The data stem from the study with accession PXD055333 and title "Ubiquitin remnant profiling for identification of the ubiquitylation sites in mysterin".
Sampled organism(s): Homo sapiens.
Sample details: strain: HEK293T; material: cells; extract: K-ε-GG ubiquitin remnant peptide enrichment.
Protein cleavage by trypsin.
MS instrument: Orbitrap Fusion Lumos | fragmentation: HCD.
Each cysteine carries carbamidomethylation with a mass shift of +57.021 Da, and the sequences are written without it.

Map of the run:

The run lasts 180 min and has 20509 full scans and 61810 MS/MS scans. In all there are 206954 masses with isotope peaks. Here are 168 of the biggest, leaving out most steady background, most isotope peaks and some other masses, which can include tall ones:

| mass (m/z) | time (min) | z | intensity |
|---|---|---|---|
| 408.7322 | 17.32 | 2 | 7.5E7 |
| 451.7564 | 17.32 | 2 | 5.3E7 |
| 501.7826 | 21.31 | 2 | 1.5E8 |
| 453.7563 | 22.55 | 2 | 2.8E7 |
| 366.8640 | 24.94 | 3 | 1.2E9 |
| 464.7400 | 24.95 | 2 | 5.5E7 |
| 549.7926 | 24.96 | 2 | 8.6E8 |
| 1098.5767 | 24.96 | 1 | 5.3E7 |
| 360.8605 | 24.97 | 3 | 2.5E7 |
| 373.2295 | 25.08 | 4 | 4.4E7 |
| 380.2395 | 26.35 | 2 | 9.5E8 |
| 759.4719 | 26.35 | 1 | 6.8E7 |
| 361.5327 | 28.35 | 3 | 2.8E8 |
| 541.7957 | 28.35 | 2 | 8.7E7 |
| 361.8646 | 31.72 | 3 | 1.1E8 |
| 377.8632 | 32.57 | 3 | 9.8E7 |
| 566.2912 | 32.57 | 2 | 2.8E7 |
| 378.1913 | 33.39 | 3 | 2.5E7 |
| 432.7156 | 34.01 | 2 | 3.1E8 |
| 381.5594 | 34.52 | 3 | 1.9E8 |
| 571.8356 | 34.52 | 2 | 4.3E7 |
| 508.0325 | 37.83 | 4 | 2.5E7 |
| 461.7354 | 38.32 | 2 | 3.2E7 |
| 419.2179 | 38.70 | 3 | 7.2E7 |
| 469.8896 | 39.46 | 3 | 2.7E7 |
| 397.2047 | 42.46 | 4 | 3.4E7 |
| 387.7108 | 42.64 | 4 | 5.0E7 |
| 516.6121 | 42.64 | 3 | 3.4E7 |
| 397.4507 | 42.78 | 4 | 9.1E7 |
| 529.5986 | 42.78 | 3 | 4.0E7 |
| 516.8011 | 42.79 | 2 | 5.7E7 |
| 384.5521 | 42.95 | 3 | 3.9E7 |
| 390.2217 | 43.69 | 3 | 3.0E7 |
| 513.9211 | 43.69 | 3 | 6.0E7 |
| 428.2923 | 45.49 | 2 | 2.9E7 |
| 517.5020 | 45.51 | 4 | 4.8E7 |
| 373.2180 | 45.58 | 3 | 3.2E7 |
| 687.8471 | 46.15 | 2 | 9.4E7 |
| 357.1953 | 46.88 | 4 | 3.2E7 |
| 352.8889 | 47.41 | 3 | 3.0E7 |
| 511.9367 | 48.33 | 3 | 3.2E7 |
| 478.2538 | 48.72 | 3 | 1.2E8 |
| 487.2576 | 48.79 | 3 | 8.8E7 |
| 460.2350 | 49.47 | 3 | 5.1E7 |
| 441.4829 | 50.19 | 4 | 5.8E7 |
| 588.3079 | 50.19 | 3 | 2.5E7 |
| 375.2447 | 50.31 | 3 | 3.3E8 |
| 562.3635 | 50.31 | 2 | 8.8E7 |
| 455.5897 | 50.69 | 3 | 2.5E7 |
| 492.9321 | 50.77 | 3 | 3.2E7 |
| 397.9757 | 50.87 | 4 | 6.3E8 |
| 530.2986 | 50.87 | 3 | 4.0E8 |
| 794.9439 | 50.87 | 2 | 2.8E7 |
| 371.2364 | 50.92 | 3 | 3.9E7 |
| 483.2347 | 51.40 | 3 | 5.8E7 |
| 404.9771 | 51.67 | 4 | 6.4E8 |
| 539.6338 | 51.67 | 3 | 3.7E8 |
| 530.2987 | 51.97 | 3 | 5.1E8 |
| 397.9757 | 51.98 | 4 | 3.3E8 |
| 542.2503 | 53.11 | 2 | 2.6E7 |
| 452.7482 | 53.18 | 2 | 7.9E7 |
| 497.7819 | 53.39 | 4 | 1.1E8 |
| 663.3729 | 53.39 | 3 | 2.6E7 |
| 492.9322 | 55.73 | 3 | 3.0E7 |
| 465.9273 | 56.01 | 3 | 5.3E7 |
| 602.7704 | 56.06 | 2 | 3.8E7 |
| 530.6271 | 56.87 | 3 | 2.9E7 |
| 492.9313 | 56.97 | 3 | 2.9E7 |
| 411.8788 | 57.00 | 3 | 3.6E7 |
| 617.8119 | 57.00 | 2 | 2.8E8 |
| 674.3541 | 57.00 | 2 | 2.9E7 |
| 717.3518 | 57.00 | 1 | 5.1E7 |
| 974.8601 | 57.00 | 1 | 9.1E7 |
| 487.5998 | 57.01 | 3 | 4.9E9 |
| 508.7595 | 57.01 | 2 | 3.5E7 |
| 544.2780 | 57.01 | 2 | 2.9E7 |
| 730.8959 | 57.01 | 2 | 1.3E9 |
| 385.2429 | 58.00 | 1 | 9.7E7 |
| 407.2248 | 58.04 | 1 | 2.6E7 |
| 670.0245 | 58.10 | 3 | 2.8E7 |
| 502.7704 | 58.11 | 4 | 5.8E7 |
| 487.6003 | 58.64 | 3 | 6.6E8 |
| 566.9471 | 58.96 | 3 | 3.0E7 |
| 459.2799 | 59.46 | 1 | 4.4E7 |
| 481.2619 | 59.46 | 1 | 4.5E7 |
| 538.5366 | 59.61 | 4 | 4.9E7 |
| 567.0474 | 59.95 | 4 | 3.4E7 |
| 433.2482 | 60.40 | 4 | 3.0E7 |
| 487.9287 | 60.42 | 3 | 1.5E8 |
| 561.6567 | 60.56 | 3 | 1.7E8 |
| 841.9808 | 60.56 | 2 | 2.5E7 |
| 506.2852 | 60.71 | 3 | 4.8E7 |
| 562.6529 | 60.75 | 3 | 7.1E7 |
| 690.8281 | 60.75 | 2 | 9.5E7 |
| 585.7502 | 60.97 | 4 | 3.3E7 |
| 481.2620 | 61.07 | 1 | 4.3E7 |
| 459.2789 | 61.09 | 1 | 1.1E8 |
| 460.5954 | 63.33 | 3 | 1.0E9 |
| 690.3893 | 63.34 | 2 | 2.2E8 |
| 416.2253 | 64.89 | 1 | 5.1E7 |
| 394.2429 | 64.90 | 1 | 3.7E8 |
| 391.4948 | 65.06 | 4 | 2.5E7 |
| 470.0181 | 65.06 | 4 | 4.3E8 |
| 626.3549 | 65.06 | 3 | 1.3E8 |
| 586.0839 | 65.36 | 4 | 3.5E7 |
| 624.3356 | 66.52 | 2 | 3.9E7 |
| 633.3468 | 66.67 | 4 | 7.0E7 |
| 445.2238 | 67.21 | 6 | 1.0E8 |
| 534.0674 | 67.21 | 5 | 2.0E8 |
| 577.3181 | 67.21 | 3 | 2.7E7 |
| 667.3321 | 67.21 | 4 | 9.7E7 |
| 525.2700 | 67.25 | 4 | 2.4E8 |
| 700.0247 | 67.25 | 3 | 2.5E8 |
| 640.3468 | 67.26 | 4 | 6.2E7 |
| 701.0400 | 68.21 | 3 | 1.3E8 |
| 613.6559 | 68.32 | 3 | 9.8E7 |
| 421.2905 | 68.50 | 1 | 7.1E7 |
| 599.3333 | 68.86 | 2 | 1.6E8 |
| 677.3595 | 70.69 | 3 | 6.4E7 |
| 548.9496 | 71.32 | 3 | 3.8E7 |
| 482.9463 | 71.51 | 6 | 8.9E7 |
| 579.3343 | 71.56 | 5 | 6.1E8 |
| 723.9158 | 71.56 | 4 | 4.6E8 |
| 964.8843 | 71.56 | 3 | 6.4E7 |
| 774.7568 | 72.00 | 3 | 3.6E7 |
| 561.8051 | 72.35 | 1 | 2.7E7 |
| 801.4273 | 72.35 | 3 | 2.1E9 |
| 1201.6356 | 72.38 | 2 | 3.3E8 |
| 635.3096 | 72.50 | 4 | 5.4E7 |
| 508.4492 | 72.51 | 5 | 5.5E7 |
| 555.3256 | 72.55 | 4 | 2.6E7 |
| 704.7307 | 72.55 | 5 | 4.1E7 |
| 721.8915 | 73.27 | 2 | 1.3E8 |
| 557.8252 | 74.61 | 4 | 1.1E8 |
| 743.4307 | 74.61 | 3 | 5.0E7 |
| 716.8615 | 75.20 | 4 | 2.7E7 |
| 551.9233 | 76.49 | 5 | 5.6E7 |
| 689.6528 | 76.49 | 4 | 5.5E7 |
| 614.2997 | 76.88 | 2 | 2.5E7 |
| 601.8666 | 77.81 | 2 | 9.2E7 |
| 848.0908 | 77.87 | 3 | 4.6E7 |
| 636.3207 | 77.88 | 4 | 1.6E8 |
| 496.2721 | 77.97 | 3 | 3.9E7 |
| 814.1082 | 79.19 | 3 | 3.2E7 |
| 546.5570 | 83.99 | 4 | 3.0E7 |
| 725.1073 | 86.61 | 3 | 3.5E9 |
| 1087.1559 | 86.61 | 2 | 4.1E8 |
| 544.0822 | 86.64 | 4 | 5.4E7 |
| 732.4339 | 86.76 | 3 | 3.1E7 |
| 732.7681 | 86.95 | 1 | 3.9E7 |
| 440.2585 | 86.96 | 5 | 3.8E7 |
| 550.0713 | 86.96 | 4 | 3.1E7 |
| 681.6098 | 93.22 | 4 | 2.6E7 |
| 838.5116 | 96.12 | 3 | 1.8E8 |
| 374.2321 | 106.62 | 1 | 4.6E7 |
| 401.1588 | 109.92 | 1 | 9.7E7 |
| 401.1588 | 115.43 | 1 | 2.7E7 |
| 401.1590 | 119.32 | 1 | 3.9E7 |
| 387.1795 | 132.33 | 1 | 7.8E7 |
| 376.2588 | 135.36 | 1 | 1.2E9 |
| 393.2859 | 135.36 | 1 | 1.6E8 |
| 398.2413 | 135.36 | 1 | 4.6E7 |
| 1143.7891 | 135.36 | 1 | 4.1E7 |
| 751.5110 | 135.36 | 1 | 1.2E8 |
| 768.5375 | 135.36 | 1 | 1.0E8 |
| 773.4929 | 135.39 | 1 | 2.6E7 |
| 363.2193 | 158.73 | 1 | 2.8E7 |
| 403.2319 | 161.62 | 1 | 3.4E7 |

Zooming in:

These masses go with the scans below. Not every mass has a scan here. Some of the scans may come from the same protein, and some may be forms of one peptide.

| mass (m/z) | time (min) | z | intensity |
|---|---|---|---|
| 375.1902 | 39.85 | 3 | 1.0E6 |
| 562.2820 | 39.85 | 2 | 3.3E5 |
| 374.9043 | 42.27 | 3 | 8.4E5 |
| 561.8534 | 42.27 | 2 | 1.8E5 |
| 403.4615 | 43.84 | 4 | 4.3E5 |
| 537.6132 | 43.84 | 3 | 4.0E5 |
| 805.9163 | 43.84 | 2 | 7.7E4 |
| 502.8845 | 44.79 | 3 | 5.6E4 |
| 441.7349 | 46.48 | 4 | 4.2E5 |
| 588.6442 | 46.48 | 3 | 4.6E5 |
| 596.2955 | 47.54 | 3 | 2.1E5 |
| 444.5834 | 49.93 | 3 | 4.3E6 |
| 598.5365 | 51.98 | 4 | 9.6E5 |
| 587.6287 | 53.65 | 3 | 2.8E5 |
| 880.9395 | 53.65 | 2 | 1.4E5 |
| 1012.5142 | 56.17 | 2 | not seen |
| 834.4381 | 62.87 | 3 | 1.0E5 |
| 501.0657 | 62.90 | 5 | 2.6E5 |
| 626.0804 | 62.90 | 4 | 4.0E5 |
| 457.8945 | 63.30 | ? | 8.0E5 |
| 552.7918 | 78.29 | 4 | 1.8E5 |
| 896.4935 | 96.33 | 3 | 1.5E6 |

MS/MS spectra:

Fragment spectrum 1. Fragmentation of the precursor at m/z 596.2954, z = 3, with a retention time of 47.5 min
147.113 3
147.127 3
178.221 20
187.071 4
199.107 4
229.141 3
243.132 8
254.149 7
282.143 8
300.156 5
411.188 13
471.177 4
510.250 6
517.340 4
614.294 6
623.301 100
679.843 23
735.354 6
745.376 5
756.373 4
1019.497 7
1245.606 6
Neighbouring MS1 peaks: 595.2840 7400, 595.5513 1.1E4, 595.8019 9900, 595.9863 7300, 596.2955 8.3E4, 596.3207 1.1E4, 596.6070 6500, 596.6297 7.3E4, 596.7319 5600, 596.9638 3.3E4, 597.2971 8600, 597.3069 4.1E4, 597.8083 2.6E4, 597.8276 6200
Peak labels: 147.113 [y1], 187.071 [b2], 243.132 [LE internal], 282.143 [b3-H2O], 300.156 [b3], 411.188 [b4-H2O], 510.250 [y7^2+], 517.340 [y3], 614.294 [y9-H2O^2+], 623.301 [y9^2+], 679.843 [y10^2+], 735.354 [y11-H2O^2+], 1019.497 [y7], 1245.606 [y9]
Best candidate: EGLELPEDEEEK[+114.0429]KK
Posterior probability: 0.50
Not ruled out: EGLELPEDEEEKK[+114.0429]K (0.45)
Protein: Heat shock protein HSP 90-beta (HSP90AB1, P08238) (or a close relative)

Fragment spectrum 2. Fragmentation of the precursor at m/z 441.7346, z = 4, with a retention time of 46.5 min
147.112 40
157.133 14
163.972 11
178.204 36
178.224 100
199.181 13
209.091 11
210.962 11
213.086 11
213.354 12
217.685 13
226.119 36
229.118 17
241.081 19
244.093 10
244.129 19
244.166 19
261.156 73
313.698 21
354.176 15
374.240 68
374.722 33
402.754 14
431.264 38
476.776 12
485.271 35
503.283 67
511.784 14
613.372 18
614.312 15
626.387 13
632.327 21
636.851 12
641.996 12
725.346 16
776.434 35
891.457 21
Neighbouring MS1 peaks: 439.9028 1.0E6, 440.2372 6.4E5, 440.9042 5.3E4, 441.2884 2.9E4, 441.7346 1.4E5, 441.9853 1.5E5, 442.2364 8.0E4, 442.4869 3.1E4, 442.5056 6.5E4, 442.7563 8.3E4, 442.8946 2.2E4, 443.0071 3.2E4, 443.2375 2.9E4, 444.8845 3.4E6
Peak labels: 147.112 [y1], 229.118 [ID internal], 244.093 [DQ internal], 244.129 [y2-NH3], 261.156 [y2], 374.240 [y3], 485.271 [y4-H2O], 503.283 [y4], 613.372 [b4], 614.312 [y5-H2O], 632.327 [y5], 776.434 [b5]
Best candidate: IKEK[+114.0429]YIDQEELNK
Posterior probability: 0.95
Not ruled out: IK[+114.0429]EKYIDQEELNK (0.05)
Protein: Heat shock protein HSP 90-beta (HSP90AB1, P08238) (or a close relative)

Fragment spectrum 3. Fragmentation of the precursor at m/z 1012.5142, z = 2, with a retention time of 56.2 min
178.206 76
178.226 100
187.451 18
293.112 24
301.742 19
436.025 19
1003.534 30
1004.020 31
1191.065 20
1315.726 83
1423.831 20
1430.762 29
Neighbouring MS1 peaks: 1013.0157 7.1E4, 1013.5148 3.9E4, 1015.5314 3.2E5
Peak labels: 293.112 [b2], 1003.534 [y8], 1315.726 [y11], 1430.762 [y12]
Best candidate: YESLTDPSKLDSGK[+114.0429]ELK
Posterior probability: 0.75
Not ruled out: YESLTDPSK[+114.0429]LDSGKELK (0.05)
Protein: Heat shock protein HSP 90-beta (HSP90AB1, P08238) (or a close relative)

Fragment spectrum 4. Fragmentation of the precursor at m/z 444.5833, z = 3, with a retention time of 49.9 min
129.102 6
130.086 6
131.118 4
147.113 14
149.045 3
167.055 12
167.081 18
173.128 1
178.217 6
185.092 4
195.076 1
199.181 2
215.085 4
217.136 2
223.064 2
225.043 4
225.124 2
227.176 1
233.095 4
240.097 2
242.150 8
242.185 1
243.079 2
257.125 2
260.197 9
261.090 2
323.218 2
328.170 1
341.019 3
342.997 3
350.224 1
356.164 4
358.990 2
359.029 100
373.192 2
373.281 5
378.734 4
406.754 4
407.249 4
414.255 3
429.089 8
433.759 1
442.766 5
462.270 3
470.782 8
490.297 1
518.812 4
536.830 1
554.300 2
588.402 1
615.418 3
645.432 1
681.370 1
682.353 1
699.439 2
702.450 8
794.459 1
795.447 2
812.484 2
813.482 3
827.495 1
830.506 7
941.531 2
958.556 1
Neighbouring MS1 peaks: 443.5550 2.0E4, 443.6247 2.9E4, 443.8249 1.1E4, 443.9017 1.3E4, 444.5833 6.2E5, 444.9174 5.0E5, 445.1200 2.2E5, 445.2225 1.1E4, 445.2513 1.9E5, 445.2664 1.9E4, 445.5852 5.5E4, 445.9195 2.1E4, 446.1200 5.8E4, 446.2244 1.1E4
Peak labels: 129.102 [y1-H2O], 130.086 [y1-NH3], 147.113 [y1], 233.095 [a2], 242.185 [y2-H2O], 243.079 [b2-H2O], 260.197 [y2], 261.090 [b2], 356.164 [b3-H2O], 373.192 [MLQ internal], 373.281 [y3], 406.754 [y6-H2O^2+], 407.249 [y6-NH3^2+], 470.782 [y7-H2O^2+], 615.418 [y4], 702.450 [y5], 813.482 [y6-NH3], 830.506 [y6], 941.531 [y7-NH3]
Best candidate: EMLQQSK[+114.0429]ILK
Posterior probability: 0.99
Protein: Heat shock protein HSP 90-beta (HSP90AB1, P08238) (or a close relative)

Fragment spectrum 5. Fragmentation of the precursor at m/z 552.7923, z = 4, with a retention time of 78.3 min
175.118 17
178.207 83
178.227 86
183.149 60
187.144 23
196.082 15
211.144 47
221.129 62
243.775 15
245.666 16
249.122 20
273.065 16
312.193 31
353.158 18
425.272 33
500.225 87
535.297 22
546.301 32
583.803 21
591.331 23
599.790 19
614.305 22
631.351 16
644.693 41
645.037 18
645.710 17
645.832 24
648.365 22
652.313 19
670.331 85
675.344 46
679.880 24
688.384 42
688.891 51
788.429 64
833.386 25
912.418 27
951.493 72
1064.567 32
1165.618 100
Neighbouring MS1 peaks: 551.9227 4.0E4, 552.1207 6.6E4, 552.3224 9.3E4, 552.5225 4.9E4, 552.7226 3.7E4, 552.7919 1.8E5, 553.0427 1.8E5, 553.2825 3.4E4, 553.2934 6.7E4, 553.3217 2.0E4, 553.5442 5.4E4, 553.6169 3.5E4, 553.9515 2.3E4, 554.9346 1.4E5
Peak labels: 175.118 [y1], 183.149 [PI-CO internal], 211.144 [PI internal], 312.193 [PIT internal], 353.158 [b3], 500.225 [b4], 546.301 [y3], 631.351 [y9-NH3^2+], 652.313 [b6-H2O], 670.331 [b6], 675.344 [y4], 679.880 [y10-NH3^2+], 688.384 [y10^2+], 688.891 [y10^2+ M+1], 788.429 [y5], 833.386 [b7], 951.493 [y6], 1064.567 [y7], 1165.618 [y8]
Best candidate: HSQFIGYPITLYLEK[+114.0429]ER
Posterior probability: 0.50
Not ruled out: HSQFLGYPITLYLEK[+114.0429]ER (0.50)
Protein: Heat shock protein HSP 90-beta (HSP90AB1, P08238) (or a close relative)

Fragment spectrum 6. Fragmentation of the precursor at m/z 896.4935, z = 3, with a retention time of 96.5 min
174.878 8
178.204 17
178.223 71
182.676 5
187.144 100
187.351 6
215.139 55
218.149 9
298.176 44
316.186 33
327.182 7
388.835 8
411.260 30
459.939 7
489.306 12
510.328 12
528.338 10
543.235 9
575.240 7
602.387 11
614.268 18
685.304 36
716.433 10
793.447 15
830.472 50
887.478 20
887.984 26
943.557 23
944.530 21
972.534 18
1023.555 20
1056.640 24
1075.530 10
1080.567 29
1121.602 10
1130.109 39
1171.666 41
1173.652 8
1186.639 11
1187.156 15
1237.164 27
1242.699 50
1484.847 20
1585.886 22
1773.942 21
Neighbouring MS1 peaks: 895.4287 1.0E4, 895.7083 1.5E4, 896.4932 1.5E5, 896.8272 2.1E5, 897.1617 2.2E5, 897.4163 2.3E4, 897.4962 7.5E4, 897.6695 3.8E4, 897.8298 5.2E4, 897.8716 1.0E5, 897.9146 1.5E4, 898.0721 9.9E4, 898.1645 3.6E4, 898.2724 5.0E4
Peak labels: 187.144 [a2], 215.139 [b2], 218.149 [y2], 298.176 [b3-H2O], 316.186 [b3], 411.260 [b4-H2O], 489.306 [y5], 510.328 [b5-H2O], 528.338 [b5], 602.387 [y6], 716.433 [y7], 793.447 [y14^2+], 830.472 [y8], 887.478 [y16^2+], 887.984 [y16^2+ M+1], 943.557 [y9], 972.534 [y18^2+], 1056.640 [y10], 1080.567 [y20^2+], 1130.109 [y21^2+], 1171.666 [y11], 1186.639 [y22^2+], 1237.164 [y23^2+], 1242.699 [y12], 1484.847 [y13], 1585.886 [y14], 1773.942 [y16]
Best candidate: TLTIVDTGIGMTK[+114.0429]ADLINNLGTIAK
Posterior probability: 0.50
Not ruled out: TLTLVDTGIGMTK[+114.0429]ADLINNLGTIAK (0.50)
Protein: Heat shock protein HSP 90-beta (HSP90AB1, P08238) (or a close relative)

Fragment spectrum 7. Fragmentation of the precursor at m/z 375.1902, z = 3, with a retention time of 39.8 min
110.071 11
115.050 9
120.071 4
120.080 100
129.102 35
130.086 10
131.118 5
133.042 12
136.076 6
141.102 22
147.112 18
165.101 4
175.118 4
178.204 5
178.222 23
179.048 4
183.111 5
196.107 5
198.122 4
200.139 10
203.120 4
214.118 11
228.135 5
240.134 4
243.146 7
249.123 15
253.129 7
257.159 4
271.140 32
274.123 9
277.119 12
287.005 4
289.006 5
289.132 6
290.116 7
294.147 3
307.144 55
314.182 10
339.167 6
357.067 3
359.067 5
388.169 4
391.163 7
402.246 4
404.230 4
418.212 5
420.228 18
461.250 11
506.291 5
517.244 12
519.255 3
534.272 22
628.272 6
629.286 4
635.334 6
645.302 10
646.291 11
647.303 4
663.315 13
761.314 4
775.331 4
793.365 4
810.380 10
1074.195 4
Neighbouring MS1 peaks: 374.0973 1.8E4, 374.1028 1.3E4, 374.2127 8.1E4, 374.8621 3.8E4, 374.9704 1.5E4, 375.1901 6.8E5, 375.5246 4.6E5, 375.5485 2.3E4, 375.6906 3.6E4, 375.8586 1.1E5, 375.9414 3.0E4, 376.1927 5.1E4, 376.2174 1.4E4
Peak labels: 120.080 [immonium F], 129.102 [y1-H2O], 130.086 [y1-NH3], 133.042 [immonium C(cam)], 147.112 [y1], 200.139 [NL-CO internal], 228.135 [NL internal], 249.123 [FE-CO internal], 274.123 [LC internal], 277.119 [FE internal], 289.132 [y2-H2O], 290.116 [y2-NH3], 307.144 [y2], 314.182 [b2], 391.163 [FEN internal], 420.228 [y3], 461.250 [b3], 517.244 [y4-NH3], 519.255 [K[+114.0429]FE internal], 534.272 [y4], 645.302 [y5-H2O], 646.291 [y5-NH3], 663.315 [y5], 793.365 [y6-NH3], 810.380 [y6]
Best candidate: AK[+114.0429]FENLCK
Posterior probability: 0.99
Protein: Heat shock protein HSP 90-beta (HSP90AB1, P08238) (or a close relative)

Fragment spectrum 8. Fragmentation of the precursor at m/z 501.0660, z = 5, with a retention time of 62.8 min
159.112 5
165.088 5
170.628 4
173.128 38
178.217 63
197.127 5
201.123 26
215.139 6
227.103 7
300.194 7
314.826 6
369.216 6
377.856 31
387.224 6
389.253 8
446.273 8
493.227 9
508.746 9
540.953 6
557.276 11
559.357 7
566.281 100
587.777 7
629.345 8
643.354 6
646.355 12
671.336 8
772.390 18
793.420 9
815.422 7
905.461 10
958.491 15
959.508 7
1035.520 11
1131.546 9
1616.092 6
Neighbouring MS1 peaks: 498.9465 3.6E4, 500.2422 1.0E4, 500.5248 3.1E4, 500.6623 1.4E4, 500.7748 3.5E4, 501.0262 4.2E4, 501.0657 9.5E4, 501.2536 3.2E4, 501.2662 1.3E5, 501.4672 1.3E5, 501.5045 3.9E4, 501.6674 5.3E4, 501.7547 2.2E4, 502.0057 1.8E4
Peak labels: 173.128 [a2], 201.123 [b2], 227.103 [PE internal], 300.194 [b3], 369.216 [b4-H2O], 377.856 [y9^3+], 387.224 [b4], 508.746 [y8-H2O^2+], 557.276 [y9-H2O^2+], 566.281 [y9^2+], 629.345 [b11^2+], 772.390 [y13^2+], 905.461 [y7], 1131.546 [y9]
Best candidate: SLVSVTK[+114.0429]EGLELPEDEEEKKK
Posterior probability: 0.90
Protein: Heat shock protein HSP 90-beta (HSP90AB1, P08238) (or a close relative)

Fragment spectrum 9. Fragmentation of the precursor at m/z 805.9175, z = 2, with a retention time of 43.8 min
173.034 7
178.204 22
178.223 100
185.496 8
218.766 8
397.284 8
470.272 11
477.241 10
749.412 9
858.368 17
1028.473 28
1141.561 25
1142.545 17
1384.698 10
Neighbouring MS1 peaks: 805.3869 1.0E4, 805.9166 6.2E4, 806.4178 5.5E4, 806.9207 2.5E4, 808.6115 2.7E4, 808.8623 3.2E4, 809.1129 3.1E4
Peak labels: 470.272 [b3], 477.241 [y4], 858.368 [y7], 1028.473 [y9], 1141.561 [y10]
Best candidate: NLK[+114.0429]LGIHEDSTNR
Posterior probability: 0.90
Protein: Heat shock protein HSP 90-beta (HSP90AB1, P08238)

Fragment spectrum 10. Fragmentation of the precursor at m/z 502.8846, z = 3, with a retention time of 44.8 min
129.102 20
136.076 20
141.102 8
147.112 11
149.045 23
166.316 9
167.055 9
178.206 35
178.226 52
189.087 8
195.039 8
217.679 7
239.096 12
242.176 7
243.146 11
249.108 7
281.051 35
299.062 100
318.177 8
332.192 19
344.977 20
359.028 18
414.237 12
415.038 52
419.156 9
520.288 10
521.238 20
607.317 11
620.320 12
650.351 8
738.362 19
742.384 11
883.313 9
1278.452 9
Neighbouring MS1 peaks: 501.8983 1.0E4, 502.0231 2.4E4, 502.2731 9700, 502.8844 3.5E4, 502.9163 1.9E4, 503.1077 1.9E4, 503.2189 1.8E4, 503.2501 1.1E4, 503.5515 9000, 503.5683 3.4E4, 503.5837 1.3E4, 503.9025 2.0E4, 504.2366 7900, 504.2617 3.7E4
Peak labels: 129.102 [y1-H2O], 136.076 [immonium Y], 147.112 [y1], 607.317 [y4], 738.362 [y5], 883.313 [b8-NH3]
Best candidate: DNSTMGYMM[+15.9949]AK[+114.0429]K
Posterior probability: 0.80
Not ruled out: DNSTMGYM[+15.9949]MAK[+114.0429]K (0.05)
Protein: Heat shock protein HSP 90-beta (HSP90AB1, P08238) (or a close relative)

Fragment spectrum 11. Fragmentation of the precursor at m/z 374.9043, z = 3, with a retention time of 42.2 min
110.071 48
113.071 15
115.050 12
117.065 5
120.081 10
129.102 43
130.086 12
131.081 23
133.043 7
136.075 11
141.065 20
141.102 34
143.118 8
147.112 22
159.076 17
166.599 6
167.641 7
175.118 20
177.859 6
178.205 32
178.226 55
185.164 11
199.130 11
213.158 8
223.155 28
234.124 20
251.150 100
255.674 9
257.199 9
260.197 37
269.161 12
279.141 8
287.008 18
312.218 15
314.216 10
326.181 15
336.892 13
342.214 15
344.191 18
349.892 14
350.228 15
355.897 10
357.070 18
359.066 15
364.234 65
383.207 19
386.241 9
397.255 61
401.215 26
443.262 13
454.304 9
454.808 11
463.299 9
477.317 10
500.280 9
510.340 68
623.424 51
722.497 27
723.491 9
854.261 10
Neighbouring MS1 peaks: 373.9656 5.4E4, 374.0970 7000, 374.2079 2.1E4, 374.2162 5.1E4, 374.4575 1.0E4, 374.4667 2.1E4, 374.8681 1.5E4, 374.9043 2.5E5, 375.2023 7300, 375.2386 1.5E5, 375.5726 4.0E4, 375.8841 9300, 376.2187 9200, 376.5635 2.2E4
Peak labels: 110.071 [immonium H], 129.102 [y1-H2O], 130.086 [y1-NH3], 131.081 [a2], 141.065 [b2-H2O], 147.112 [y1], 159.076 [b2], 199.130 [y3^2+], 255.674 [y4^2+], 260.197 [y2], 312.218 [y5^2+], 355.897 [y8^3+], 364.234 [ILH internal], 383.207 [b3-H2O], 397.255 [y3], 401.215 [b3], 443.262 [TK[+114.0429]V internal], 477.317 [ILHL internal], 500.280 [b4], 510.340 [y4], 623.424 [y5], 722.497 [y6]
Best candidate: GTK[+114.0429]VILHLK
Posterior probability: 0.99
Protein: Heat shock protein HSP 90-beta (HSP90AB1, P08238) (or a close relative)

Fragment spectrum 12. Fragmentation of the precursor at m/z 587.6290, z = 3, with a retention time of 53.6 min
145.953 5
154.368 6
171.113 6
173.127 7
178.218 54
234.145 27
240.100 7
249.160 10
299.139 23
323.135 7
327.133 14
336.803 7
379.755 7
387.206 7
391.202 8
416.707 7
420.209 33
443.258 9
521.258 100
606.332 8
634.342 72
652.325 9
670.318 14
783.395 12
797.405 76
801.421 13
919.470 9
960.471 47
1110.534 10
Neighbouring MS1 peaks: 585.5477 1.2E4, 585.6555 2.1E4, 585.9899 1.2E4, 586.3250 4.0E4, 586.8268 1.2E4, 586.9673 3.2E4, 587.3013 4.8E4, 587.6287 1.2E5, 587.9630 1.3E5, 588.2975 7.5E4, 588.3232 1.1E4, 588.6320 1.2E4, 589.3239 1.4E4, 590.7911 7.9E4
Peak labels: 234.145 [y2], 299.139 [YY-CO internal], 327.133 [YY internal], 420.209 [y4], 521.258 [y5], 634.342 [y6], 670.318 [b5-H2O], 783.395 [b6-H2O], 797.405 [y7], 960.471 [y8]
Best candidate: ETQK[+114.0429]SIYYITGESK
Posterior probability: 0.90
Protein: Heat shock protein HSP 90-beta (HSP90AB1, P08238)

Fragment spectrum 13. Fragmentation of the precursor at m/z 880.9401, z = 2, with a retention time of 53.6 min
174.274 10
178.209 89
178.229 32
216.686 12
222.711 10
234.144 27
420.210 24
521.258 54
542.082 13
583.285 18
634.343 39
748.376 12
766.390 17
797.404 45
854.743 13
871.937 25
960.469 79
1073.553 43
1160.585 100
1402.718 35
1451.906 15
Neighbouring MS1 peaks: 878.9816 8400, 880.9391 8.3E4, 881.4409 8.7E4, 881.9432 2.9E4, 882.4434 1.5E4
The same neutral mass as scan 12, in a different charge state and at about the same time. Shared peaks include scan 12's y2, y4, y5, y6, y7 and y8.
Peak labels: 234.144 [y2], 420.210 [y4], 521.258 [y5], 583.285 [b4-H2O], 634.343 [y6], 797.404 [y7], 871.937 [p-H2O^2+], 960.469 [y8], 1073.553 [y9], 1160.585 [y10], 1402.718 [y11]
Best candidate: ETQK[+114.0429]SIYYITGESK
Posterior probability: 0.99
Protein: Heat shock protein HSP 90-beta (HSP90AB1, P08238)

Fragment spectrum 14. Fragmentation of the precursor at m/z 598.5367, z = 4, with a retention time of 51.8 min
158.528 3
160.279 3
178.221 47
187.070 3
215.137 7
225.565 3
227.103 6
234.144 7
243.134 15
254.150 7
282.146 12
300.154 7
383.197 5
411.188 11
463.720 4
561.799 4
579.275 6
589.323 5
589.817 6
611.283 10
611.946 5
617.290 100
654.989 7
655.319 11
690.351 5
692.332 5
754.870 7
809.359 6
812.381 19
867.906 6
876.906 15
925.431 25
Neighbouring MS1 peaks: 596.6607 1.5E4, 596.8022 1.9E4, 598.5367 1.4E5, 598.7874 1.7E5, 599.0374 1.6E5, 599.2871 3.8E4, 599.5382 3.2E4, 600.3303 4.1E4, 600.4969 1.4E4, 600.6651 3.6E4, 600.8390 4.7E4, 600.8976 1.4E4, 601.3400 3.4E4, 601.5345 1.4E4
Peak labels: 187.070 [b2], 227.103 [PE internal], 234.144 [y2], 243.134 [LE internal], 282.146 [b3-H2O], 300.154 [b3], 411.188 [b4-H2O], 617.290 [y14^3+], 654.989 [y15^3+], 655.319 [y15^3+ M+1], 690.351 [y10^2+], 754.870 [y11^2+], 812.381 [y12^2+], 867.906 [y13-H2O^2+], 876.906 [y13^2+], 925.431 [y14^2+]
Best candidate: EGLELPEDEEEKK[+114.0429]KMEESK
Posterior probability: 0.35
Not ruled out: EGLELPEDEEEKKK[+114.0429]MEESK (0.30); EGLELPEDEEEK[+114.0429]KKMEESK (0.30)
Protein: Heat shock protein HSP 90-beta (HSP90AB1, P08238) (or a close relative)

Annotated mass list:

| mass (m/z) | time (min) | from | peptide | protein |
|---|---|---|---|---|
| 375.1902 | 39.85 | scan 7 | AK[+114.0429]FENLCK | HSP90AB1 (or a close relative) |
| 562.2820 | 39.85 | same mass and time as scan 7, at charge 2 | AK[+114.0429]FENLCK | HSP90AB1 (or a close relative) |
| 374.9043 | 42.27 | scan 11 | GTK[+114.0429]VILHLK | HSP90AB1 (or a close relative) |
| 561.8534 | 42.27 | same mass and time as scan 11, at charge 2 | GTK[+114.0429]VILHLK | HSP90AB1 (or a close relative) |
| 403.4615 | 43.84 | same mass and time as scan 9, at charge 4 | NLK[+114.0429]LGIHEDSTNR | HSP90AB1 |
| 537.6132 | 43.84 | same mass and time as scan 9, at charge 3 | NLK[+114.0429]LGIHEDSTNR | HSP90AB1 |
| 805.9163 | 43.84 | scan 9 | NLK[+114.0429]LGIHEDSTNR | HSP90AB1 |
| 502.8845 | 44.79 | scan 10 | DNSTMGYMM[+15.9949]AK[+114.0429]K (site uncertain) | HSP90AB1 (or a close relative) |
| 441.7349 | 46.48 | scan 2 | IKEK[+114.0429]YIDQEELNK (site uncertain) | HSP90AB1 (or a close relative) |
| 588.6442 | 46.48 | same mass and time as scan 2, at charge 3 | IKEK[+114.0429]YIDQEELNK (site uncertain) | HSP90AB1 (or a close relative) |
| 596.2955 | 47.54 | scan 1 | EGLELPEDEEEK[+114.0429]KK (site uncertain) | HSP90AB1 (or a close relative) |
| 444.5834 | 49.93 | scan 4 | EMLQQSK[+114.0429]ILK | HSP90AB1 (or a close relative) |
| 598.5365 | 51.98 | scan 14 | EGLELPEDEEEKK[+114.0429]KMEESK (site uncertain) | HSP90AB1 (or a close relative) |
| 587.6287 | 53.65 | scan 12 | ETQK[+114.0429]SIYYITGESK | HSP90AB1 |
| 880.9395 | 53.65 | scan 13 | ETQK[+114.0429]SIYYITGESK | HSP90AB1 |
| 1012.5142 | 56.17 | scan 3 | YESLTDPSKLDSGK[+114.0429]ELK (site uncertain) | HSP90AB1 (or a close relative) |
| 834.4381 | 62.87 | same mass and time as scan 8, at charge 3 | SLVSVTK[+114.0429]EGLELPEDEEEKKK | HSP90AB1 (or a close relative) |
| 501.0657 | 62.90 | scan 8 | SLVSVTK[+114.0429]EGLELPEDEEEKKK | HSP90AB1 (or a close relative) |
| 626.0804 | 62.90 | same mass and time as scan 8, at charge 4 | SLVSVTK[+114.0429]EGLELPEDEEEKKK | HSP90AB1 (or a close relative) |
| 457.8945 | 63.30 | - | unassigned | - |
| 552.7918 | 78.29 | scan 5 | HSQFIGYPITLYLEK[+114.0429]ER (I or L uncertain) | HSP90AB1 (or a close relative) |
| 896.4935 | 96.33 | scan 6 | TLTIVDTGIGMTK[+114.0429]ADLINNLGTIAK (I or L uncertain) | HSP90AB1 (or a close relative) |

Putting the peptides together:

- Scans 1, 2, 3, 4, 5, 6, 7, 8, 9, 10, 11, 12, 13 and 14: 13 peptides of Heat shock protein HSP 90-beta (HSP90AB1, P08238). These scans cover residues 56-72, 83-107, 178-186, 205-221, 272-284, 393-402, 436-448, 478-491, 532-565 and 613-624 of its 724 residues. 11 of the peptides could also come from a close relative.